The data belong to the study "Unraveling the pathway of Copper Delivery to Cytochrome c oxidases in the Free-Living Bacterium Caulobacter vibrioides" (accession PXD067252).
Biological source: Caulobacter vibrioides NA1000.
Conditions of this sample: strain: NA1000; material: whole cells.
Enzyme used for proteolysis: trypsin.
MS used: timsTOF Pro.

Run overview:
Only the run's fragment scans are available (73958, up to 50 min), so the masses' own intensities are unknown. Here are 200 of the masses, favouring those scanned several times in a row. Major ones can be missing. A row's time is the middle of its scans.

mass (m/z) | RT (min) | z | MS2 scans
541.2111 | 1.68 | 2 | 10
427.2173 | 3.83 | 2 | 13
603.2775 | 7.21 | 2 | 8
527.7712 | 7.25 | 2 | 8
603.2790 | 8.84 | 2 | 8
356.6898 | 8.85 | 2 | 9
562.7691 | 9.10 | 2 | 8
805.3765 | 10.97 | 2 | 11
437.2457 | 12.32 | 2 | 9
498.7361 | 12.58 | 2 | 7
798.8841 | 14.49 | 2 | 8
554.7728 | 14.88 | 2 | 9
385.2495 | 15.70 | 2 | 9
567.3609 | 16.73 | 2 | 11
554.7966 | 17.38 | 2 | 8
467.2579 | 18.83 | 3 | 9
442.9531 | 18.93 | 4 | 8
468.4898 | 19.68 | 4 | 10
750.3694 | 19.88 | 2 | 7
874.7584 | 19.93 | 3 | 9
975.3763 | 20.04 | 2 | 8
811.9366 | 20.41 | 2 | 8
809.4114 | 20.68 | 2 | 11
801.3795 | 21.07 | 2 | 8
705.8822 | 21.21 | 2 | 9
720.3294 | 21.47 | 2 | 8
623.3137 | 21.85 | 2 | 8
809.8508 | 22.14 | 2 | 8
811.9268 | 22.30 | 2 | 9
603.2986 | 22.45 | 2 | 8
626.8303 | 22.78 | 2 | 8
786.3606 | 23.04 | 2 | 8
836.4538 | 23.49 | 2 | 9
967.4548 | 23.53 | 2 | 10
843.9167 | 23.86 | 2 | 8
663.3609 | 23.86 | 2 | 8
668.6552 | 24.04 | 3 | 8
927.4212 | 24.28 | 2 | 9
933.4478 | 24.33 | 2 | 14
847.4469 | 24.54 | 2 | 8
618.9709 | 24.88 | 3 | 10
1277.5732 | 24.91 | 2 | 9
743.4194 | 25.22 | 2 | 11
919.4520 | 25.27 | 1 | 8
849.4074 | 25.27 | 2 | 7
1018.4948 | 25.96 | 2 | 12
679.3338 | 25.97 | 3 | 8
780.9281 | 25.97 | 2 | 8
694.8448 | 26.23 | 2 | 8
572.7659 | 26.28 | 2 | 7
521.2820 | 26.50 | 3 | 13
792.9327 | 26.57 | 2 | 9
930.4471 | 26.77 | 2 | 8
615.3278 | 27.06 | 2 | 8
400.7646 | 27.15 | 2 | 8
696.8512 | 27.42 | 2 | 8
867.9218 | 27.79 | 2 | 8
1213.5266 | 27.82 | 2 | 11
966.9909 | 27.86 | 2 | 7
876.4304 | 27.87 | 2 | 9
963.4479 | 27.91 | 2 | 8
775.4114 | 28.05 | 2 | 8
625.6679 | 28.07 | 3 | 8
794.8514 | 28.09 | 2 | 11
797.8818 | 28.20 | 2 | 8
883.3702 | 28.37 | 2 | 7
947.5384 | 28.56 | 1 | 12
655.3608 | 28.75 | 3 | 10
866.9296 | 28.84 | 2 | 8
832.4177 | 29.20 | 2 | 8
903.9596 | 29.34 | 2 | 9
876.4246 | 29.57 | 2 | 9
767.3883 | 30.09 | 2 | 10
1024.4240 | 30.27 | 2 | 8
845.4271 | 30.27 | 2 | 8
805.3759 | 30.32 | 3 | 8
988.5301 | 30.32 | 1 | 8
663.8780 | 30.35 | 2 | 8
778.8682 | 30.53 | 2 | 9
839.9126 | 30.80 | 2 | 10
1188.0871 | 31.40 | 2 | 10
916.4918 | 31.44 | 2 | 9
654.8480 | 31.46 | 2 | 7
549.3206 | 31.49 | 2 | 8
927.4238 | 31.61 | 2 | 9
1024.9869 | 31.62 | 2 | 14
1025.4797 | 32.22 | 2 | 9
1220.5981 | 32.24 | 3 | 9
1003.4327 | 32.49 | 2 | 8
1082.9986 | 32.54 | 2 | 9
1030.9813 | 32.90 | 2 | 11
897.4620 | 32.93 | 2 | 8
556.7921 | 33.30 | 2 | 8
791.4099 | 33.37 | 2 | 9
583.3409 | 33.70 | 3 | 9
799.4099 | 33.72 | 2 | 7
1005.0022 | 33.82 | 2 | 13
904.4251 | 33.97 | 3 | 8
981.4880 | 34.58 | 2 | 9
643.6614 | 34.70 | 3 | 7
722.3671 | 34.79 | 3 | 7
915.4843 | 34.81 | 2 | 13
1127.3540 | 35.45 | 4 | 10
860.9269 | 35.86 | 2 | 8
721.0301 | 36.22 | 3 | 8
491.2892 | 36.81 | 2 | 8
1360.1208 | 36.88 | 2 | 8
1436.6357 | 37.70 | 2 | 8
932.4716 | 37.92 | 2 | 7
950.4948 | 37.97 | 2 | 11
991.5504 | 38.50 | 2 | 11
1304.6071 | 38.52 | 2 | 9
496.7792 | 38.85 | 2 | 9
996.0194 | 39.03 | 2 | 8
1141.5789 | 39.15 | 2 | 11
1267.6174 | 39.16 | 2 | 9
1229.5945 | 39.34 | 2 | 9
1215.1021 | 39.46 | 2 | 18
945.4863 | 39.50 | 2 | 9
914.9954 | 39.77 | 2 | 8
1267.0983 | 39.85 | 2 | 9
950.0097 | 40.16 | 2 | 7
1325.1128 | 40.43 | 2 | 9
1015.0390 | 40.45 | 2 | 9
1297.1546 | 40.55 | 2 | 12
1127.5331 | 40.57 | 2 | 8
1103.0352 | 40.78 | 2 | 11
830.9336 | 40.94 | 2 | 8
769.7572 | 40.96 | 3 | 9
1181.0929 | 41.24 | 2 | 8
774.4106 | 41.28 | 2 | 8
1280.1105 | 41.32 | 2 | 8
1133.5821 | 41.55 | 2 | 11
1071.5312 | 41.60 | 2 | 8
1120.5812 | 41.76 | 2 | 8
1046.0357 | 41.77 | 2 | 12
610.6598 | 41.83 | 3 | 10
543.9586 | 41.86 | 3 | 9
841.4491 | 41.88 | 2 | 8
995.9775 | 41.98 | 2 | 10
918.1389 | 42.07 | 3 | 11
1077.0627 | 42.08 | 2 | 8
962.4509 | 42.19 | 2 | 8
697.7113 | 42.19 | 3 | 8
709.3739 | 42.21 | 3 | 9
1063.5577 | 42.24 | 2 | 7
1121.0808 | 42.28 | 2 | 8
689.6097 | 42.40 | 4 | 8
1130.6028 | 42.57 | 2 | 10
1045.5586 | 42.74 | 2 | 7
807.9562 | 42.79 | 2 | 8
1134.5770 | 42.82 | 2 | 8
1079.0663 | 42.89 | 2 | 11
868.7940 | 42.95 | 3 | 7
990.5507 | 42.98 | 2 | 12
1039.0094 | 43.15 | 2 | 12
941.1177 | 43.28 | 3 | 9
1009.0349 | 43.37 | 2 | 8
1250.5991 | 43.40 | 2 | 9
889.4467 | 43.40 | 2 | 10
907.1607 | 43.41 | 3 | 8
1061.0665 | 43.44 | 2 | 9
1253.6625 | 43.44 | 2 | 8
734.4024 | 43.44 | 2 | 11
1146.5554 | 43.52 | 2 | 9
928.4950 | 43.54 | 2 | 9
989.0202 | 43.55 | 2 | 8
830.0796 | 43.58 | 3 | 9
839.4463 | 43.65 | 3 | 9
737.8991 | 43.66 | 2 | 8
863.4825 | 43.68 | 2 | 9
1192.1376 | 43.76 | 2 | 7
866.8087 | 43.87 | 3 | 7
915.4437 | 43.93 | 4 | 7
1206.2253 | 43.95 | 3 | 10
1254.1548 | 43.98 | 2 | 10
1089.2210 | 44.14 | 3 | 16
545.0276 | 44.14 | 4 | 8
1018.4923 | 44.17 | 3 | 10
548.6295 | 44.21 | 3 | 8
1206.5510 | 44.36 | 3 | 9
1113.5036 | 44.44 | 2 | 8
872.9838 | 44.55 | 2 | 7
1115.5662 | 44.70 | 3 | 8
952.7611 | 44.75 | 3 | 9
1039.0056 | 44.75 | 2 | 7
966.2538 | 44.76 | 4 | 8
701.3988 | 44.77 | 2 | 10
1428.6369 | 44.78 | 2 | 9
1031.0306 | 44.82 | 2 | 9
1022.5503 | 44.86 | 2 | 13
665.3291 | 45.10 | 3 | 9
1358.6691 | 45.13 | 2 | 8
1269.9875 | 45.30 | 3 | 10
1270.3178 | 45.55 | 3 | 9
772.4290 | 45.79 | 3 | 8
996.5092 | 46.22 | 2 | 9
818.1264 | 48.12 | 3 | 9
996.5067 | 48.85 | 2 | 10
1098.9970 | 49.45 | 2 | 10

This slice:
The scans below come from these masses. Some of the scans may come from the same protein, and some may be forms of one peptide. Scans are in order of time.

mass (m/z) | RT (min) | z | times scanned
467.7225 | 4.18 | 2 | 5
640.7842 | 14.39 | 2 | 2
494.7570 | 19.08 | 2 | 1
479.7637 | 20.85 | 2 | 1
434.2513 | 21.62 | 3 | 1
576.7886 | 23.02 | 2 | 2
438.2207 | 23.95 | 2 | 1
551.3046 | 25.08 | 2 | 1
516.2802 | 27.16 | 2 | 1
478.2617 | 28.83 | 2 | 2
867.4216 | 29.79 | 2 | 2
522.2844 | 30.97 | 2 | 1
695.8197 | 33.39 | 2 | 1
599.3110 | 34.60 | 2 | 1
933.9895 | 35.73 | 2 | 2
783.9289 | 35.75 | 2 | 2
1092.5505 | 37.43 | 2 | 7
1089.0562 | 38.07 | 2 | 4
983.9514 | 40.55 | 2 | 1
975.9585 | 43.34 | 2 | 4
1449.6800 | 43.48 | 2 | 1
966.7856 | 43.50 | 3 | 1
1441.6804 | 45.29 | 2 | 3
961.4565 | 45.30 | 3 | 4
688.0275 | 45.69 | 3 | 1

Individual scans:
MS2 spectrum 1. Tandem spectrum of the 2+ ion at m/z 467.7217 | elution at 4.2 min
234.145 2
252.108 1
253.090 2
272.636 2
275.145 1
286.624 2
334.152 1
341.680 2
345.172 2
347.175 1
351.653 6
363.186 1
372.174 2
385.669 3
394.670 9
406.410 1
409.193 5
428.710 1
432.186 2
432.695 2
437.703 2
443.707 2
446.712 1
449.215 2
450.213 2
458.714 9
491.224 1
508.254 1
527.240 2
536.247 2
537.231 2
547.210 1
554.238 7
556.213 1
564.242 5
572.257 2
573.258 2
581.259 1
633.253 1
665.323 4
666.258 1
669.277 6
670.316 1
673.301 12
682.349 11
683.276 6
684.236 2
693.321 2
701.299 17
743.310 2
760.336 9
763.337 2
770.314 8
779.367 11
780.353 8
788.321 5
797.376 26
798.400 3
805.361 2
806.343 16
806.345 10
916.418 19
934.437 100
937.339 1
Peak labels:
y2 +SK 234.15
y3 +E 363.19
y5 +RY 682.35
y5++ 341.68
y6 +D 797.38
b2 +HD 253.09
b3 +R 409.19
b4 +Y 572.26
b5 +E 701.30
b6 +S 788.32
b6++ 394.67
y3-H2O 345.17
y5-NH3 665.32
y6-H2O 779.37
y6-NH3 780.35
b4-H2O 554.24
b6-H2O 770.31
b6-H2O++ 385.67
a5 673.30
a6 760.34
parent-H2O++ 458.71
parent 934.44
internal-RYE 449.22
internal-RYES 536.25
internal-DRYE 564.24
Shortlist:
  HDRYESK (prob. 99%)
Protein: TonB-dependent receptor (CCNA_00028, A0A0H3C5S7)

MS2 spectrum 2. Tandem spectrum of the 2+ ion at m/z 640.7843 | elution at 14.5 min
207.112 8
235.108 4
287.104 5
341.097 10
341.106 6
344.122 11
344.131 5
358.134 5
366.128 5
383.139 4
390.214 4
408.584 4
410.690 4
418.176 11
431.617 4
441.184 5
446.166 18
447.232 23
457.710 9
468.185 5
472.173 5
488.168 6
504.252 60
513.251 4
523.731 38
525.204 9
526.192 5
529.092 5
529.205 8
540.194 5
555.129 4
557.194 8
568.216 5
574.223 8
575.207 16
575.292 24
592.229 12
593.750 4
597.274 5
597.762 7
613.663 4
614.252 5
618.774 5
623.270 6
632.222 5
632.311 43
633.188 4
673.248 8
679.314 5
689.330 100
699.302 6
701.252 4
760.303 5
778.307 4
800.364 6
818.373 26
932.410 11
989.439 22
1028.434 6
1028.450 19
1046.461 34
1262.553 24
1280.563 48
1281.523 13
Peak labels:
y4 390.21
y5 +G 447.23
y6 +G 504.25
y7 +A 575.29
y8 +G 632.31
y9 +G 689.33
y10 +Q(+0.98) 818.37
y11 +N 932.41
y12 +G 989.44
y13 +G 1046.46
y13++ 523.73
y14++ +F 597.27
b2 +SF 235.11
b6 592.23
y10-H2O 800.36
y11-H2O++ 457.71
y13-H2O 1028.45
b5-NH3 446.17
b6-H2O 574.22
b6-NH3 575.21
b7-NH3 632.22
b9-NH3 760.30
a2 207.11
parent 1280.56
internal-GGNQ(+0.98) 358.13
Shortlist:
  SFGGNQ(+0.98)GGAGGGASR (prob. 98%)
Protein: TonB-dependent receptor (CCNA_00028, A0A0H3C5S7)

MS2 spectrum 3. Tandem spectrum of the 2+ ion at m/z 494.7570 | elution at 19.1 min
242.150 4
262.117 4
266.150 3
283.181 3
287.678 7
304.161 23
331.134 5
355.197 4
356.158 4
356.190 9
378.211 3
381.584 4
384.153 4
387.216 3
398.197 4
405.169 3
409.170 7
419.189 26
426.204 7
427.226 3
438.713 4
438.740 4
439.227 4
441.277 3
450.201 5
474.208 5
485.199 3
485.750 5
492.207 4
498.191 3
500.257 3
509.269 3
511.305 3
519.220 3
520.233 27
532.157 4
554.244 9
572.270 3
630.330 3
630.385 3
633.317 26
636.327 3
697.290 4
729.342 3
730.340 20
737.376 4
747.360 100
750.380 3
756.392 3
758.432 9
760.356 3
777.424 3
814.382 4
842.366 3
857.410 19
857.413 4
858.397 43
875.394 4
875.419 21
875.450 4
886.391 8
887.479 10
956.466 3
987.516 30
Peak labels:
y2 +ER 304.16
y3 +D 419.19
y4 +T 520.23
y5 +L 633.32
y6 +N 747.36
y7 +Q 875.42
b2 +IQ 242.15
b3 +N 356.19
b7 814.38
y6-H2O 729.34
y6-NH3 730.34
y7-H2O 857.41
y7-NH3 858.40
parent-H2O++ 485.75
Shortlist:
  IQNLTDER (prob. 99%)
Protein: TonB-dependent receptor (CCNA_00028, A0A0H3C5S7)

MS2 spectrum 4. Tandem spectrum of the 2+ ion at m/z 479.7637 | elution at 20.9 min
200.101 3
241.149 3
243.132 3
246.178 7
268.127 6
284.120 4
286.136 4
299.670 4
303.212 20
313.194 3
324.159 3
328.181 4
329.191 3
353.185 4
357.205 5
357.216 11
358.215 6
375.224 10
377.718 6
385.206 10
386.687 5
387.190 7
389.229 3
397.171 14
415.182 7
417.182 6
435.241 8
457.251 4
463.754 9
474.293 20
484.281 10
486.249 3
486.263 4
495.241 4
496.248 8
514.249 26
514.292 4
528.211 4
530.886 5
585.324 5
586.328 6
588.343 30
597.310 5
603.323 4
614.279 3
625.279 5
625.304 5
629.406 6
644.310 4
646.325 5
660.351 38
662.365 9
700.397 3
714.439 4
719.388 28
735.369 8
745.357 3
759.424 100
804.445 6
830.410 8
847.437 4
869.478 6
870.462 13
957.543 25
Peak labels:
y2 +VK 246.18
y3 +E 375.22
y4 +V 474.29
y5 +E 603.32
y6 +G 660.35
y7 +V 759.42
b2 +AQ 200.10
y3-H2O 357.22
y5-H2O 585.32
y8-H2O 869.48
y8-NH3 870.46
y8-H2O++ 435.24
internal-VGE-H2O 268.13
internal-VGE 286.14
internal-VGEV 385.21
internal-GEVE 415.18
Shortlist:
  AQVGEVEVK (prob. 99%)
Protein: TonB-dependent receptor (CCNA_00028, A0A0H3C5S7)

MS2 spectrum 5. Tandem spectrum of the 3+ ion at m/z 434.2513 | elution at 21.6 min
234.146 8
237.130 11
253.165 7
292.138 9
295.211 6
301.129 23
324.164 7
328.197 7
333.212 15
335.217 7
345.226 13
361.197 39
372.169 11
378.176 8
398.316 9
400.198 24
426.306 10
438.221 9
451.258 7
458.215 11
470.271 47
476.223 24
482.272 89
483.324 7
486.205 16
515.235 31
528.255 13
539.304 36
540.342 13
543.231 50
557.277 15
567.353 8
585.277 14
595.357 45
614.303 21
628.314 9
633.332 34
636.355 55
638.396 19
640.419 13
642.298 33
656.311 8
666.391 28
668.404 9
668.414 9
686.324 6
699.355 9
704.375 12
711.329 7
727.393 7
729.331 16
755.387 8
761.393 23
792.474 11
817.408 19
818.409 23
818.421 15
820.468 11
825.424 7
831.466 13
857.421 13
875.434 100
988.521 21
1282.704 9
Peak labels:
y2 +SK 234.15
y3 +V 333.21
y4 +H 470.27
y5 +Y 633.33
y6 +A 704.38
y7 +G 761.39
y8 +G 818.42
y9 +G 875.43
y9++ 438.22
y10 +L 988.52
b4 426.31
b5 +G 483.32
b6 +G 540.34
b8 +GA 668.40
b9 +Y 831.47
y9-H2O 857.42
b3-H2O 295.21
internal-HVS 324.16
internal-AYH 372.17
internal-YHV 400.20
Shortlist:
  KIALGGGAYHVSK (prob. 99%)
Protein: TonB-dependent receptor (CCNA_00028, A0A0H3C5S7)
Probable co-eluting peptide: LRPDLAPGHVAR, 3+, precursor 434.58. Ions: y3 345.23, b4 482.27, y5 539.30, b5 595.36, y6 636.36, b6 666.39, b8 820.47

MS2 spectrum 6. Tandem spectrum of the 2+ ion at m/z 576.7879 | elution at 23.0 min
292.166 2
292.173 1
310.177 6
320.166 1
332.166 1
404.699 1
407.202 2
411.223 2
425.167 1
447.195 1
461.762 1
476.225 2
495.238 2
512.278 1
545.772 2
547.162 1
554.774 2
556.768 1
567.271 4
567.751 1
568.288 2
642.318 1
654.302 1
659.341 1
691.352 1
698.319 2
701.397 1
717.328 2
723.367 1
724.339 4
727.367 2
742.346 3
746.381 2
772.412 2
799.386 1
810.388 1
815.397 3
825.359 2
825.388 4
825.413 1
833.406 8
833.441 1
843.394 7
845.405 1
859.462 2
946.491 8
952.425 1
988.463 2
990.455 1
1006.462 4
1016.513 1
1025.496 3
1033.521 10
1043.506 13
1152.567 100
Peak labels:
y2 +YK 310.18
y3 +T 411.22
y4 +T 512.28
y5 +F 659.34
y6 +S 746.38
y7 +S 833.41
y8 +I 946.49
b3 +HS(-18.01)I 320.17
b4 +S 407.20
b7 +SFT 742.35
b8 +T 843.39
b9 +Y 1006.46
y2-H2O 292.17
y4-NH3 495.24
y5-NH3 642.32
y7-H2O 815.40
b5-H2O 476.23
b7-H2O 724.34
b8-H2O 825.39
b9-H2O 988.46
a3 292.17
parent 1152.57
Shortlist:
  HS(-18.01)ISSFTTYK (prob. 40%)
  anything else (prob. 60%)
Protein: TonB-dependent receptor (CCNA_00028, A0A0H3C5S7), if the peptide is right

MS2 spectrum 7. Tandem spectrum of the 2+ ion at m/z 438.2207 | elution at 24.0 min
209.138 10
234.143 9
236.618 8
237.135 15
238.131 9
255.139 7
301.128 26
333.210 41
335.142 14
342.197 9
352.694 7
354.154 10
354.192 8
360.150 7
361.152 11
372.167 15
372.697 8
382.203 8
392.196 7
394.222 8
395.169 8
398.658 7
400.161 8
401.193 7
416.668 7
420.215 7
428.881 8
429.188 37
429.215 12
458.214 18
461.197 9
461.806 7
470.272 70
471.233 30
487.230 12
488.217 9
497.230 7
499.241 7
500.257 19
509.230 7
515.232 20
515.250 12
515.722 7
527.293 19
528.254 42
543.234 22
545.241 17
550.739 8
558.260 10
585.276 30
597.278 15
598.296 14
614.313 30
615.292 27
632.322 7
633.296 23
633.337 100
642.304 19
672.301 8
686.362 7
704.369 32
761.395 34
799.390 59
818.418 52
Compared with scan 5, the neutral mass is about 425.31 Da lighter. Recurring here: scan 5's y2, y3, y4, y5, y6, y7 and y8.
Peak labels:
y2 +SK 234.14
y3 +V 333.21
y4 +H 470.27
y5 +Y 633.34
y6 +A 704.37
y6++ 352.69
y7 +G 761.40
y8 +G 818.42
b6 543.23
b7 +V 642.30
y6-H2O 686.36
y8-NH3++ 401.19
parent-H2O++ 429.22
internal-AYH 372.17
internal-GAYH 429.19
internal-AYHV 471.23
internal-YHVS 487.23
Shortlist:
  GGGAYHVSK (prob. 99%)
Protein: TonB-dependent receptor (CCNA_00028, A0A0H3C5S7)

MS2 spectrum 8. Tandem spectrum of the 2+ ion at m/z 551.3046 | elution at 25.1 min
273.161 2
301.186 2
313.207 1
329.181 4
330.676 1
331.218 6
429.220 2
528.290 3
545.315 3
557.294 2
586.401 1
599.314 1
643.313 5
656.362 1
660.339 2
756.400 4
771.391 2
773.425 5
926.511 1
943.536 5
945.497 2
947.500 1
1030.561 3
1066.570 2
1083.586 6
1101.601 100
Peak labels:
y2 +RR 331.22
y4 +VD 545.32
y5 +D 660.34
y5++ 330.68
y6 +L 773.43
y8 +GI 943.54
y9 +S 1030.56
b4 329.18
b6 +LD 557.29
b7 +V 656.36
b8 +D 771.39
y2-H2O 313.21
y3-NH3 429.22
y4-NH3 528.29
y5-NH3 643.31
y6-NH3 756.40
y8-NH3 926.51
a4 301.19
parent 1101.60
Shortlist:
  ASGILDVDRR (prob. 99%)
Protein: TonB-dependent receptor (CCNA_00028, A0A0H3C5S7)

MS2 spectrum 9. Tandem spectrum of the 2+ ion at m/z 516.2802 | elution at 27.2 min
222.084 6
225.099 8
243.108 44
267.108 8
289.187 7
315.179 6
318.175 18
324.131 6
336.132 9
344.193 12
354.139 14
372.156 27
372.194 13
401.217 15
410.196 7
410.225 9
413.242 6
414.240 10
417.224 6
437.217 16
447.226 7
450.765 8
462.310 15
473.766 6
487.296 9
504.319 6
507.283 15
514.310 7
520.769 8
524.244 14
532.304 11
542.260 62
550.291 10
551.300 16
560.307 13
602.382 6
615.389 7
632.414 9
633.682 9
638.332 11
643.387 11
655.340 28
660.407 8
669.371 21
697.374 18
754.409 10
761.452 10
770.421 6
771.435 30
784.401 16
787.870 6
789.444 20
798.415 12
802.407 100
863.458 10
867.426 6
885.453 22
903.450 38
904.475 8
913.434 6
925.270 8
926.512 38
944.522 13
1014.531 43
Peak labels:
y2 +HS 243.11
y3 +E 372.16
y5 +GL 542.26
y6 +L 655.34
y7 +F 802.41
y8 +T 903.45
b6 660.41
b7 +E 789.44
b8 +H 926.51
y2-H2O 225.10
y3-H2O 354.14
y5-H2O 524.24
y7-H2O 784.40
y8-H2O 885.45
b6-NH3 643.39
b7-H2O 771.44
a6 632.41
a7 761.45
parent-H2O++ 507.28
internal-EH 267.11
internal-LGLE 413.24
internal-GLEH 437.22
Shortlist:
  KTFLGLEHS (prob. 99%)
Protein: TonB-dependent receptor (CCNA_00028, A0A0H3C5S7)

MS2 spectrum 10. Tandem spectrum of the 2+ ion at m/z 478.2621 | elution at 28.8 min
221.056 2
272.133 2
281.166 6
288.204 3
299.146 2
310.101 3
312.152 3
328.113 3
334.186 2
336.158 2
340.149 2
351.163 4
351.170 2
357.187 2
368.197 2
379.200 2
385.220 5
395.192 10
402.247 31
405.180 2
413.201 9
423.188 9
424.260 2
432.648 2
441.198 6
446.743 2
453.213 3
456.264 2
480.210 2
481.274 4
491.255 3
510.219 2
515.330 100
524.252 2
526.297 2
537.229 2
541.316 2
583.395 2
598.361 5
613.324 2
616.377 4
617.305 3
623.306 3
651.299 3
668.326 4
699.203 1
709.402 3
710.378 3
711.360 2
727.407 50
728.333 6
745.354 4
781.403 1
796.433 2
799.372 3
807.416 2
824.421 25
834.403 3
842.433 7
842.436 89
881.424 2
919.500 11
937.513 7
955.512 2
Peak labels:
y2 +LR 288.20
y3 +N 402.25
y4 +L 515.33
y5 +T 616.38
y6 +E(-18.01) 727.41
y7 +D 842.44
b3 +IDE(-18.01) 340.15
b4 +T 441.20
b6 +LN 668.33
b7 +L 781.40
y3-NH3 385.22
y5-H2O 598.36
y6-H2O 709.40
y6-NH3 710.38
y7-H2O 824.42
b4-H2O 423.19
b6-NH3 651.30
a3 312.15
a4 413.20
internal-DE(-18.01)T-H2O 310.10
internal-DE(-18.01)T 328.11
Shortlist:
  IDE(-18.01)TLNLR (prob. 75%)
  IDET(-18.01)LNLR (prob. 15%)
Protein: TonB-dependent receptor (CCNA_00028, A0A0H3C5S7)

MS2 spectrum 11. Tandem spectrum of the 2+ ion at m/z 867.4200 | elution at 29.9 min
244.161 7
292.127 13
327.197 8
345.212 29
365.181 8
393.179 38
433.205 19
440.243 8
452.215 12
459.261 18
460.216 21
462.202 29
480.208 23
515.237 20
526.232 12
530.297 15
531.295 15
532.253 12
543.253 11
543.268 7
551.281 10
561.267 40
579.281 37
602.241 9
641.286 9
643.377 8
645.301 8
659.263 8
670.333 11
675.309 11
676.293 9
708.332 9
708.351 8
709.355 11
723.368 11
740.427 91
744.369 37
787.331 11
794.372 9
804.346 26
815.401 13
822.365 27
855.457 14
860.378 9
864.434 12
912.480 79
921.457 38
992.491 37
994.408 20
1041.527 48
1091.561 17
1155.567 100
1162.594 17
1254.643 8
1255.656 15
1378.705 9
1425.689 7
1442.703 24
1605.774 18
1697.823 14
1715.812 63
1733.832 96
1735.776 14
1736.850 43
Peak labels:
y3 +TPK 345.21
y4 +N 459.26
y5 +A 530.30
y6 +L 643.38
y7 +P 740.43
y8 +D 855.46
y9 +G 912.48
y10 +Q(+0.98) 1041.53
y11 +N 1155.57
y12 +V 1254.64
y14 +TS 1442.70
y15 +Y 1605.77
b3 +GAY 292.13
b4 +T 393.18
b5 +S 480.21
b6 +V 579.28
b8 +NQ(+0.98) 822.37
b10 +GD 994.41
y3-H2O 327.20
y14-NH3 1425.69
y15-H2O++ 794.37
b5-H2O 462.20
b6-H2O 561.27
b7-H2O 675.31
b7-NH3 676.29
b8-H2O 804.35
a4 365.18
a5 452.22
a6 551.28
parent 1733.83
Shortlist:
  GAYTSVNQ(+0.98)GDPLANTPK (prob. 99%)
Protein: TonB-dependent receptor (CCNA_00028, A0A0H3C5S7)

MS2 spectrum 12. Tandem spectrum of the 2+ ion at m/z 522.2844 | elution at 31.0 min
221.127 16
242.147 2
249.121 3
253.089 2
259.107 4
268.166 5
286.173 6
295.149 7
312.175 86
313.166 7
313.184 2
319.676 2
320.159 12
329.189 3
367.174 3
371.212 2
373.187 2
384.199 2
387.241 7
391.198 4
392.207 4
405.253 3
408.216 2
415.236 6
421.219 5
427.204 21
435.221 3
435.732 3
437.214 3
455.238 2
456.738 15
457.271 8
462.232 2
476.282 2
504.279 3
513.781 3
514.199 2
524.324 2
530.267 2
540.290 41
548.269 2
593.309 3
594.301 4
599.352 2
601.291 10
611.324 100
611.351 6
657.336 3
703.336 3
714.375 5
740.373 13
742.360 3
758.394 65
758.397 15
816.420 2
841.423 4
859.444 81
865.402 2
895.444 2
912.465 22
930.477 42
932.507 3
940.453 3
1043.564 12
Peak labels:
y2 +HR 312.18
y3 +D 427.20
y4 +I 540.29
y5 +A 611.32
y6 +F 758.39
y7 +T 859.44
y8 +A 930.48
b3 +IAT 286.17
b5 +FA 504.28
y2-NH3 295.15
y5-H2O 593.31
y5-NH3 594.30
y6-H2O 740.37
y7-H2O 841.42
y7-H2O++ 421.22
y8-H2O 912.47
y8-H2O++ 456.74
b3-H2O 268.17
b4-H2O 415.24
b6-H2O 599.35
b7-H2O 714.38
a5 476.28
parent 1043.56
internal-TF-CO 221.13
internal-TF 249.12
internal-ATF 320.16
internal-ATFA 391.20
internal-AIDH 437.21
Shortlist:
  IATFAIDHR (prob. 99%)
Protein: TonB-dependent receptor (CCNA_00028, A0A0H3C5S7)

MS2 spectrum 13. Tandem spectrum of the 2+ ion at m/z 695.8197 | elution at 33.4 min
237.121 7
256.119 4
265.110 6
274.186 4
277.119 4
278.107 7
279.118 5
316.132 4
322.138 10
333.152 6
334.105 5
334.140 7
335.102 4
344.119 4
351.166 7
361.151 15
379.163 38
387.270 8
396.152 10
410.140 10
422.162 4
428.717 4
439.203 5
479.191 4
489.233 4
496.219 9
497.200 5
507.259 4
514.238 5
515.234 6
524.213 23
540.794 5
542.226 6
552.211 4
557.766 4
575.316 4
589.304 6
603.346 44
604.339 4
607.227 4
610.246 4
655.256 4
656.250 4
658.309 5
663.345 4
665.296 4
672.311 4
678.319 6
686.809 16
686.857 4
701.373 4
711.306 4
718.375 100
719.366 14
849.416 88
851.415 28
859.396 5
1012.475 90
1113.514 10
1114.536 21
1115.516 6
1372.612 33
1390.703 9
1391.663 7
Peak labels:
y2 +VR 274.19
y3 +L 387.27
y5 +SE 603.35
y6 +D 718.38
y7 +M 849.42
y8 +Y 1012.48
y9 +T 1113.51
b4 379.16
b5 +Y 542.23
y11-H2O++ 658.31
b4-H2O 361.15
b5-H2O 524.21
b6-H2O 655.26
a4 351.17
parent-H2O++ 686.81
internal-GYT 322.14
internal-MDS 334.11
internal-YMD 410.14
Shortlist:
  GGYTYMDSELVR (prob. 99%)
Protein: TonB-dependent receptor (CCNA_00028, A0A0H3C5S7)

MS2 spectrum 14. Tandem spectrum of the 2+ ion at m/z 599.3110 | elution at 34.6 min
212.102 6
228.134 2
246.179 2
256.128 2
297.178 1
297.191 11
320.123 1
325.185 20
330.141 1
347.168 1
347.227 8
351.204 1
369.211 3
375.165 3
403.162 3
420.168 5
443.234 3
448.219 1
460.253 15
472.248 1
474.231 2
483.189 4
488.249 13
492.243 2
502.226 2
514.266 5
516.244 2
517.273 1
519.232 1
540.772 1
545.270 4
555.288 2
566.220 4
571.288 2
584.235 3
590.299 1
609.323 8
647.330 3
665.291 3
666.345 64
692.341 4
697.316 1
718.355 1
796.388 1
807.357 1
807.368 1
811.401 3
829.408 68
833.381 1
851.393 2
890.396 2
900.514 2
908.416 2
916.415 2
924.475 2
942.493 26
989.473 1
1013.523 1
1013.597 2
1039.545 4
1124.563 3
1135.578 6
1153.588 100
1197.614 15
Peak labels:
y2 +VK 246.18
y3 +T 347.23
y5 +FD 609.32
y6 +G 666.35
y7 +Y 829.41
y8 +L 942.49
y9 +A 1013.52
b3 +T(-18.01)TA 256.13
b4 +L 369.21
b8 851.39
y7-H2O 811.40
y8-H2O 924.48
b4-H2O 351.20
b5-H2O 514.27
b6-H2O 571.29
b7-H2O 718.36
b8-H2O 833.38
a3 228.13
parent-H2O++ 590.30
parent 1197.61
internal-GFD 320.12
internal-YGFD 483.19
Shortlist:
  T(-18.01)TALYGFDTVK (prob. 45%)
  TT(-18.01)ALYGFDTVK (prob. 45%)
Protein: TonB-dependent receptor (CCNA_00028, A0A0H3C5S7)

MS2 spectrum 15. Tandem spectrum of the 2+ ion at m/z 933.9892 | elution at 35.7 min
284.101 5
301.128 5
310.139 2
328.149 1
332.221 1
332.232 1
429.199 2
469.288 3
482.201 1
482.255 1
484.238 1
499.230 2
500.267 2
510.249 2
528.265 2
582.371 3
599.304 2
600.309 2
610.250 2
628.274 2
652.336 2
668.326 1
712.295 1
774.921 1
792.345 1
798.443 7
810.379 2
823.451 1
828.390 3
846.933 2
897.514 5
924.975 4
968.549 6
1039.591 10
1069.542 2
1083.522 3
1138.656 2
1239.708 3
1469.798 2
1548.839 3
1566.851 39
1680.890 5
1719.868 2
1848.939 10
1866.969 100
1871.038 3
Peak labels:
y3 +GKK 332.23
y4 +H 469.29
y5 +L 582.37
y7 +TD 798.44
y8 +V 897.51
y9 +A 968.55
y10 +A 1039.59
y11 +V 1138.66
y12 +T 1239.71
y14 +TE 1469.80
y15 +P 1566.85
y16 +N 1680.89
b2 +WN 301.13
b4 +PT 499.23
b5 +E 628.27
b7 +TV 828.39
b10 +AAV 1069.54
y15-H2O 1548.84
y15-H2O++ 774.92
b2-NH3 284.10
b4-NH3 482.20
b6-NH3 712.30
b7-H2O 810.38
parent-H2O++ 924.98
parent 1866.97
internal-PTE-H2O 310.14
internal-PTE 328.15
internal-PTET 429.20
internal-PTETV 528.27
internal-PTETVA 599.30
Shortlist:
  WNPTETVAAVTDLHGKK (prob. 99%)
Protein: TonB-dependent receptor (CCNA_00028, A0A0H3C5S7)

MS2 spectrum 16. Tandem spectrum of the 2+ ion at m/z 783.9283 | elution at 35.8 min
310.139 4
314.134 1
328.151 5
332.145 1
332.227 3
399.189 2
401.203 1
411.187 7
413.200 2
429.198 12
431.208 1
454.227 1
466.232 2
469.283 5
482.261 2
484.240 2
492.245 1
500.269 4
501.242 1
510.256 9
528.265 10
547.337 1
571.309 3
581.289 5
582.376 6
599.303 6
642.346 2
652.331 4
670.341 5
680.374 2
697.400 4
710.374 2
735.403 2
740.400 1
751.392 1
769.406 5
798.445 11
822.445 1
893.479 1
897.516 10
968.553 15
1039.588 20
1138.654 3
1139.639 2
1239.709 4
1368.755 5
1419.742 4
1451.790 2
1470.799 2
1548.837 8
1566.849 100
Against scan 15, this peptide measures about 300.12 Da lighter. Shared peaks include that scan's y4, y5, y7, y8, y9, y10, y11 and y12. Moved by the same mass: scan 15's b5 to 328.15 (b3 here), b7 to 528.27 (b5 here), b10 to 769.41 (b8 here).
Peak labels:
y3 +GKK 332.23
y4 +H 469.28
y5 +L 582.38
y6 +D 697.40
y7 +T 798.45
y8 +V 897.52
y9 +A 968.55
y10 +A 1039.59
y11 +V 1138.65
y12 +T 1239.71
y13 +E 1368.76
y14++ +T 735.40
b3 +PTE 328.15
b4 +T 429.20
b5 +V 528.27
b6 +A 599.30
b7 +A 670.34
b8 +V 769.41
y6-NH3 680.37
y14-H2O 1451.79
b3-H2O 310.14
b4-H2O 411.19
b5-H2O 510.26
b6-H2O 581.29
b7-H2O 652.33
b8-H2O 751.39
a4 401.20
a5 500.27
a6 571.31
a7 642.35
parent 1566.85
internal-TET-H2O 314.13
internal-TET 332.15
Shortlist:
  PTETVAAVTDLHGKK (prob. 99%)
Protein: TonB-dependent receptor (CCNA_00028, A0A0H3C5S7)

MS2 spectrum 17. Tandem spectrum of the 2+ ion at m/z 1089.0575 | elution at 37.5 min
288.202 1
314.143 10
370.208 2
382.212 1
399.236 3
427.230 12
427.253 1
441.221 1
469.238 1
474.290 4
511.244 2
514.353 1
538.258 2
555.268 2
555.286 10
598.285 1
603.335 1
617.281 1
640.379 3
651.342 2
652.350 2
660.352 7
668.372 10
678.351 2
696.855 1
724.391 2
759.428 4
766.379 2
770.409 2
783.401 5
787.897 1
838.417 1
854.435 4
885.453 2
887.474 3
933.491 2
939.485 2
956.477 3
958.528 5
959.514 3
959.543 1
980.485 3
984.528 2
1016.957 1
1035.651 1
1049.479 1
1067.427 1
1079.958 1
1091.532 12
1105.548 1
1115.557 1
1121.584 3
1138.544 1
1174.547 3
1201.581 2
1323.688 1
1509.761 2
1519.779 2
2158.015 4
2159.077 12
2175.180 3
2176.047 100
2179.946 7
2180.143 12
Against scan 4, the neutral mass is about 1218.59 Da heavier. Recurring here: scan 4's y4, y5, y6 and y7.
Peak labels:
y4 474.29
y5 +E 603.34
y6 +G 660.35
y7 +V 759.43
y8 +Q 887.47
y9 +A 958.53
y10 +Y 1121.58
y12 +TT 1323.69
y14 +DA 1509.76
b3 +NAQ 314.14
b4 +I 427.23
b5 +Q 555.29
b6 +I 668.37
b7 +D 783.40
b8 +A 854.44
b5-NH3 538.26
b6-NH3 651.34
b7-NH3 766.38
b11-H2O 1201.58
a4 399.24
a6 640.38
internal-QIQ 370.21
Shortlist:
  NAQIQIDATTYAQVGEVEVK (prob. 99%)
Protein: TonB-dependent receptor (CCNA_00028, A0A0H3C5S7)

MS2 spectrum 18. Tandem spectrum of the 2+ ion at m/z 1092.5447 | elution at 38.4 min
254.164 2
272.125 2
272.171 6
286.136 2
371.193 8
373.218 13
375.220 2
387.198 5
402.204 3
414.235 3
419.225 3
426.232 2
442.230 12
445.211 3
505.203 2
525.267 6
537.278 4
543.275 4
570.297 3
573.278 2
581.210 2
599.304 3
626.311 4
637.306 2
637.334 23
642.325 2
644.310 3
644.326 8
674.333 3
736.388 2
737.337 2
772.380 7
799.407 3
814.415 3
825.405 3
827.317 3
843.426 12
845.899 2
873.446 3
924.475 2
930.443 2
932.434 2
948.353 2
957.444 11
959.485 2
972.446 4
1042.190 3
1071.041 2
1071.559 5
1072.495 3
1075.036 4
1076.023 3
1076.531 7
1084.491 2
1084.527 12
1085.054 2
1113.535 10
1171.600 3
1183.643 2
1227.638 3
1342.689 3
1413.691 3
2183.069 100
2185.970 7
Peak labels:
y2 +PR 272.17
y3 +T 373.22
y5 +TY 637.33
y6 +V 736.39
y8 +TS 924.48
y9 +F 1071.56
y11 +GV 1227.64
b3 +GVD 272.13
b4 +V 371.19
b5 +A 442.23
b6 +T 543.28
b7 +T 644.33
b8 +Q 772.38
b9 +A 843.43
b12 +NGV 1113.54
y2-H2O 254.16
b6-H2O 525.27
b7-H2O 626.31
b9-H2O 825.41
a5 414.24
Shortlist:
  GVDVATTQANGVFTSVTYTPR (prob. 99%)
Protein: TonB-dependent receptor (CCNA_00028, A0A0H3C5S7)

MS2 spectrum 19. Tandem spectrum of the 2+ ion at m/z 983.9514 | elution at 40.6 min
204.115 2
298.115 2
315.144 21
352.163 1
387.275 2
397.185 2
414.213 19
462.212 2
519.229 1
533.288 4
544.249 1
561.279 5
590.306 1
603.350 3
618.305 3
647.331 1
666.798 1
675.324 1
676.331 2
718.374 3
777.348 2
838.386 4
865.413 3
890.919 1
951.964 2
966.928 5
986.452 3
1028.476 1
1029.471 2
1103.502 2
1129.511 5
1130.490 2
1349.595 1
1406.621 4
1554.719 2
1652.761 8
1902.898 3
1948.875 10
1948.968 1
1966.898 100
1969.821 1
Against scan 13, this peptide measures about 576.26 Da heavier. The peaks in common include scan 13's y3, y5 and y6.
Peak labels:
y3 +LVR 387.28
y5 +SE 603.35
y6 +D 718.37
y7 +M(+15.99) 865.41
y8 +Y 1028.48
y9 +T 1129.51
y11 +GY 1349.60
y12 +G 1406.62
y13++ +F 777.35
y14 +V 1652.76
y15++ +Q 890.92
b2 +WQ 315.14
b3 +V 414.21
b4 +F 561.28
b5 +G 618.31
b6 +G 675.32
b7 +Y 838.39
y11-NH3++ 666.80
b2-NH3 298.12
b3-NH3 397.19
b4-NH3 544.25
a4 533.29
a5 590.31
a6 647.33
parent 1966.90
Shortlist:
  WQVFGGYTYM(+15.99)DSELVR (prob. 99%)
Protein: TonB-dependent receptor (CCNA_00028, A0A0H3C5S7)

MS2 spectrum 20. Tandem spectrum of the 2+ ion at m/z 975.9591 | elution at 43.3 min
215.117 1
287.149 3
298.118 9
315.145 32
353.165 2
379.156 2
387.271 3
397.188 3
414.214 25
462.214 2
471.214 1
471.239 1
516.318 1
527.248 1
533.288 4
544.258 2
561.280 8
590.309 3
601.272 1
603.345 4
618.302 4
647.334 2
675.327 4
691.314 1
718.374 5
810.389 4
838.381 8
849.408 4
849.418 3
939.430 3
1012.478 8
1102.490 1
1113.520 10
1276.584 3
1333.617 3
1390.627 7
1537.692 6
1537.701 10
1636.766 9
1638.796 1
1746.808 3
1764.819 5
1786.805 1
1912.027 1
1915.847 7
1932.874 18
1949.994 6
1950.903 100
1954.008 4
Compared with scan 19, the neutral mass is about 15.98 Da lighter. Shared peaks include that scan's b3, b4, b5, b6, b7, y3, y5 and y6. Shifted by that mass: that scan's y7 to 849.42, y8 to 1012.48, y9 to 1113.52, y11 to 1333.62, y12 to 1390.63.
Peak labels:
y3 +LVR 387.27
y4 +E 516.32
y5 +S 603.35
y6 +D 718.37
y7 +M 849.42
y8 +Y 1012.48
y9 +T 1113.52
y10 +Y 1276.58
y11 +G 1333.62
y12 +G 1390.63
y13 +F 1537.70
y14 +V 1636.77
y15 +Q 1764.82
b2 +WQ 315.15
b3 +V 414.21
b4 +F 561.28
b5 +G 618.30
b6 +G 675.33
b7 +Y 838.38
b8 +T 939.43
b9 +Y 1102.49
y15-H2O 1746.81
b2-NH3 298.12
b3-NH3 397.19
b4-NH3 544.26
b5-NH3 601.27
a2 287.15
a4 533.29
a5 590.31
a6 647.33
a7 810.39
parent 1950.90
Shortlist:
  WQVFGGYTYMDSELVR (prob. 99%)
Protein: TonB-dependent receptor (CCNA_00028, A0A0H3C5S7)

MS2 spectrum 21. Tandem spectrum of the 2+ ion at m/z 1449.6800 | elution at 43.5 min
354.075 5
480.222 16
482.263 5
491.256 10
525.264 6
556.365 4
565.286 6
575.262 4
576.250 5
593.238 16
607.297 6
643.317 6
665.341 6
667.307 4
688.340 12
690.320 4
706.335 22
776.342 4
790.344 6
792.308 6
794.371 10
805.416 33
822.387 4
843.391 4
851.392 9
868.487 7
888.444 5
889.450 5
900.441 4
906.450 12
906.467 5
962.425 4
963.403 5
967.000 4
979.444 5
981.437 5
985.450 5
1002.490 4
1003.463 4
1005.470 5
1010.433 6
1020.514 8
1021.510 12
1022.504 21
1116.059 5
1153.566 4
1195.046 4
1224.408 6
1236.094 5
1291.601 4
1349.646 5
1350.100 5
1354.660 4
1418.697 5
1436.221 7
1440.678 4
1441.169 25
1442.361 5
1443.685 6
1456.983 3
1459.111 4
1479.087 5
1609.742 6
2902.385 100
Peak labels:
y3 +WM(+15.99)K 480.22
y5 +QW 794.37
y6 +G 851.39
y7 +Q 979.44
y14 1609.74
y21++ 1153.57
y24++ +NDY 1349.65
b6 706.34
b7 +V 805.42
b8 +T 906.45
b9 +N 1020.51
y7-NH3 962.43
b6-H2O 688.34
b8-H2O 888.44
b8-NH3 889.45
b9-H2O 1002.49
b9-NH3 1003.46
parent-H2O++ 1440.68
parent-NH3++ 1441.17
internal-DYIV 491.26
Shortlist:
  SLNDYIVTNPGDGGAAQFVQGQWWM(+15.99)K (prob. 90%)
Protein: TonB-dependent receptor (CCNA_00028, A0A0H3C5S7)

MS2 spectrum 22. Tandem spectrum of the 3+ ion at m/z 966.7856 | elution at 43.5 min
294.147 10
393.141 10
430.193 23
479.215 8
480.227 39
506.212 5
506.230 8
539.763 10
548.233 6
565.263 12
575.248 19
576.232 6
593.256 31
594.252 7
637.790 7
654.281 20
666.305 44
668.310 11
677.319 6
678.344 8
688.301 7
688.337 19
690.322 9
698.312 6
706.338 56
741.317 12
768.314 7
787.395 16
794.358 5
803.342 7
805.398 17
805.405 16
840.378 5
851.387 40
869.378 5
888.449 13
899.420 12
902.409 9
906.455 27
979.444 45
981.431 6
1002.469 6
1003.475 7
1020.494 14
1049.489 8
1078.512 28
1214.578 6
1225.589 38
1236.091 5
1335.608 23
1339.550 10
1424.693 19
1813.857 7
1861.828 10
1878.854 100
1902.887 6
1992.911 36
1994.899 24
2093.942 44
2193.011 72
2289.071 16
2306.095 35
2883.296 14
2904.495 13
The same neutral mass as scan 21, in a different charge state and at about the same time. Recurring here: scan 21's b6, b7, b8, b9, y3, y5, y6 and y7.
Peak labels:
y2 +M(+15.99)K 294.15
y3 +W 480.23
y4 +W 666.31
y5 +Q 794.36
y6 +G 851.39
y7 +Q 979.44
y8 +V 1078.51
y8++ 539.76
y9 +F 1225.59
y10++ +Q 677.32
y17 1878.85
y18 +N 1992.91
y19 +T 2093.94
y20 +V 2193.01
y21 +I 2306.10
b4 430.19
b5 +Y 593.26
b6 +I 706.34
b7 +V 805.41
b8 +T 906.46
b9 +N 1020.49
y17-NH3 1861.83
y21-NH3 2289.07
b5-H2O 575.25
b5-NH3 576.23
b6-H2O 688.34
b7-H2O 787.40
b8-H2O 888.45
b9-NH3 1003.48
b19-NH3 1902.89
a5 565.26
a6 678.34
internal-NDY 393.14
Shortlist:
  SLNDYIVTNPGDGGAAQFVQGQWWM(+15.99)K (prob. 99%)
Protein: TonB-dependent receptor (CCNA_00028, A0A0H3C5S7)

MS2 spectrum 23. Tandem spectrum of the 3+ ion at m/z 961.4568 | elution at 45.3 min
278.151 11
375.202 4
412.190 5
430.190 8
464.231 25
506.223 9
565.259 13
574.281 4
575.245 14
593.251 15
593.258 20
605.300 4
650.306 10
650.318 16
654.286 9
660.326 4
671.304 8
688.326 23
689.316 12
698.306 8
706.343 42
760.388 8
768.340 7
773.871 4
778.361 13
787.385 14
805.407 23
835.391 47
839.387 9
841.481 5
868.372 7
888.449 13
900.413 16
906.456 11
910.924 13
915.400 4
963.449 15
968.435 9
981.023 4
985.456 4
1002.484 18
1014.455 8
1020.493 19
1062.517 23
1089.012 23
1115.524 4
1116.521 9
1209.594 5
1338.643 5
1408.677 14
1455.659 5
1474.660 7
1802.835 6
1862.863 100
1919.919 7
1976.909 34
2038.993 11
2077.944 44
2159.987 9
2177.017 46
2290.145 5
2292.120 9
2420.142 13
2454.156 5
Relative to scan 22, the neutral mass is about 15.99 Da lighter. Shared peaks include scan 22's b4, b5, b6, b7, b8 and b9. Shifted by that mass: that scan's y3 to 464.23, y4 to 650.32, y5 to 778.36, y6 to 835.39, y7 to 963.45.
Peak labels:
y2 +MK 278.15
y3 +W 464.23
y4 +W 650.32
y5 +Q 778.36
y6 +G 835.39
y7 +Q 963.45
y8 +V 1062.52
y9 +F 1209.59
y9++ 605.30
y11 +AQ 1408.68
y17 1862.86
y18 +N 1976.91
y19 +T 2077.94
y20 +V 2177.02
y20++ 1089.01
y21 +I 2290.15
b4 430.19
b5 +Y 593.26
b6 +I 706.34
b7 +V 805.41
b8 +T 906.46
b9 +N 1020.49
b15 1474.66
b19 1919.92
y20-NH3 2159.99
b4-H2O 412.19
b5-H2O 575.25
b6-H2O 688.33
b6-NH3 689.32
b7-H2O 787.39
b8-H2O 888.45
b9-H2O 1002.48
b18-H2O 1802.84
a5 565.26
internal-QFV 375.20
internal-LNDY 506.22
Shortlist:
  SLNDYIVTNPGDGGAAQFVQGQWWMK (prob. 99%)
Protein: TonB-dependent receptor (CCNA_00028, A0A0H3C5S7)

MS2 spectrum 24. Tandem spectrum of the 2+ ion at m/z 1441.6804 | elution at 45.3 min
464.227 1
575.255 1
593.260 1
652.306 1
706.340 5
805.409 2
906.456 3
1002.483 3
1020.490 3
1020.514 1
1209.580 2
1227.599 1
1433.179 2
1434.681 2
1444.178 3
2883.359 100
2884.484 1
Same neutral mass as scan 23, at another charge and at about the same time. Recurring here: scan 23's b5, b6, b7, b8, b9, y3 and y9.
Peak labels:
y3 +WMK 464.23
y9 1209.58
b5 593.26
b6 +I 706.34
b7 +V 805.41
b8 +T 906.46
b9 +N 1020.49
b5-H2O 575.26
b9-H2O 1002.48
parent-NH3++ 1433.18
Shortlist:
  SLNDYIVTNPGDGGAAQFVQGQWWMK (prob. 90%)
Protein: TonB-dependent receptor (CCNA_00028, A0A0H3C5S7)

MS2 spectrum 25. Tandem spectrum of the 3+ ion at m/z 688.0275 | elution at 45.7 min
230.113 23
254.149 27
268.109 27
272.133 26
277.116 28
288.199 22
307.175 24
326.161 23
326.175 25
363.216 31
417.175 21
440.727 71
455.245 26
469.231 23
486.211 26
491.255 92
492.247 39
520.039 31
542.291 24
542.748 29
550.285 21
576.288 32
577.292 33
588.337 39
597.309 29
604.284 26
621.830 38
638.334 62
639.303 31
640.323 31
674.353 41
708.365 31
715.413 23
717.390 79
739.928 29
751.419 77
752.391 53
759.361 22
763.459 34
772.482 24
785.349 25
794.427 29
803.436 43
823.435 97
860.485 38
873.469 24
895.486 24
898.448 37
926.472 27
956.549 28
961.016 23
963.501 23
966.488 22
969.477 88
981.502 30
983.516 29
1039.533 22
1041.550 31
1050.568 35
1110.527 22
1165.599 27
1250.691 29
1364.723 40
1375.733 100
Peak labels:
y4 491.26
y5 +F 638.33
y6 +L 751.42
b7 785.35
b8 +L 898.45
b9 +A 969.48
y9-NH3 963.50
b8-H2O++ 440.73
b11-H2O++ 576.29
internal-SAA 230.11
Shortlist:
  ANVFHDTLALSAALFQTSR (prob. 90%)
Protein: TonB-dependent receptor (CCNA_00028, A0A0H3C5S7)

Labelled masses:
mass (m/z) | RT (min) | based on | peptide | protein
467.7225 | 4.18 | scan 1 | HDRYESK | TonB-dependent receptor (A0A0H3C5S7)
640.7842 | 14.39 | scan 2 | SFGGNQ(+0.98)GGAGGGASR | TonB-dependent receptor (A0A0H3C5S7)
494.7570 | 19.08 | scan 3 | IQNLTDER | TonB-dependent receptor (A0A0H3C5S7)
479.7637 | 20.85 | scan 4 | AQVGEVEVK | TonB-dependent receptor (A0A0H3C5S7)
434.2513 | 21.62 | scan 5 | KIALGGGAYHVSK | TonB-dependent receptor (A0A0H3C5S7)
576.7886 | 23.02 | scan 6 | HS(-18.01)ISSFTTYK (only a guess) | TonB-dependent receptor (A0A0H3C5S7), if the peptide is right
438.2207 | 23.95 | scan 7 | GGGAYHVSK | TonB-dependent receptor (A0A0H3C5S7)
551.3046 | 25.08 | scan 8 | ASGILDVDRR | TonB-dependent receptor (A0A0H3C5S7)
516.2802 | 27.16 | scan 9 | KTFLGLEHS | TonB-dependent receptor (A0A0H3C5S7)
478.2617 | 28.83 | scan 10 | IDE(-18.01)TLNLR (site uncertain) | TonB-dependent receptor (A0A0H3C5S7)
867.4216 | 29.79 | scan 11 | GAYTSVNQ(+0.98)GDPLANTPK | TonB-dependent receptor (A0A0H3C5S7)
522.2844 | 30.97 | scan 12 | IATFAIDHR | TonB-dependent receptor (A0A0H3C5S7)
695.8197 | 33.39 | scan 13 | GGYTYMDSELVR | TonB-dependent receptor (A0A0H3C5S7)
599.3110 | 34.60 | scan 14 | T(-18.01)TALYGFDTVK (site uncertain) | TonB-dependent receptor (A0A0H3C5S7)
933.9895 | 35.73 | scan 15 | WNPTETVAAVTDLHGKK | TonB-dependent receptor (A0A0H3C5S7)
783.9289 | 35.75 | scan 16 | PTETVAAVTDLHGKK | TonB-dependent receptor (A0A0H3C5S7)
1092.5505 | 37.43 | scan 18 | GVDVATTQANGVFTSVTYTPR | TonB-dependent receptor (A0A0H3C5S7)
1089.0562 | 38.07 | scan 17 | NAQIQIDATTYAQVGEVEVK | TonB-dependent receptor (A0A0H3C5S7)
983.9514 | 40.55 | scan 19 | WQVFGGYTYM(+15.99)DSELVR | TonB-dependent receptor (A0A0H3C5S7)
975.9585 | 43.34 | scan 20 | WQVFGGYTYMDSELVR | TonB-dependent receptor (A0A0H3C5S7)
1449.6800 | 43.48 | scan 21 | SLNDYIVTNPGDGGAAQFVQGQWWM(+15.99)K | TonB-dependent receptor (A0A0H3C5S7)
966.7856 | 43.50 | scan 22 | SLNDYIVTNPGDGGAAQFVQGQWWM(+15.99)K | TonB-dependent receptor (A0A0H3C5S7)
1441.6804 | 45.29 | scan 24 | SLNDYIVTNPGDGGAAQFVQGQWWMK | TonB-dependent receptor (A0A0H3C5S7)
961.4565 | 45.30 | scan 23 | SLNDYIVTNPGDGGAAQFVQGQWWMK | TonB-dependent receptor (A0A0H3C5S7)
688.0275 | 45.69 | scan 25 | ANVFHDTLALSAALFQTSR | TonB-dependent receptor (A0A0H3C5S7)

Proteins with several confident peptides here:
- Scans 1, 2, 3, 4, 5, 7, 8, 9, 10, 11, 12, 13, 14, 15, 16, 17, 18, 19, 20, 21, 22, 23, 24 and 25: 20 peptides of TonB-dependent receptor (CCNA_00028, A0A0H3C5S7). These scans cover residues 285-294, 311-327, 335-360, 367-391, 465-475, 488-515, 586-604, 606-625, 639-671, 685-712 and 739-746 of its 773 residues. Scan 6 may belong here too.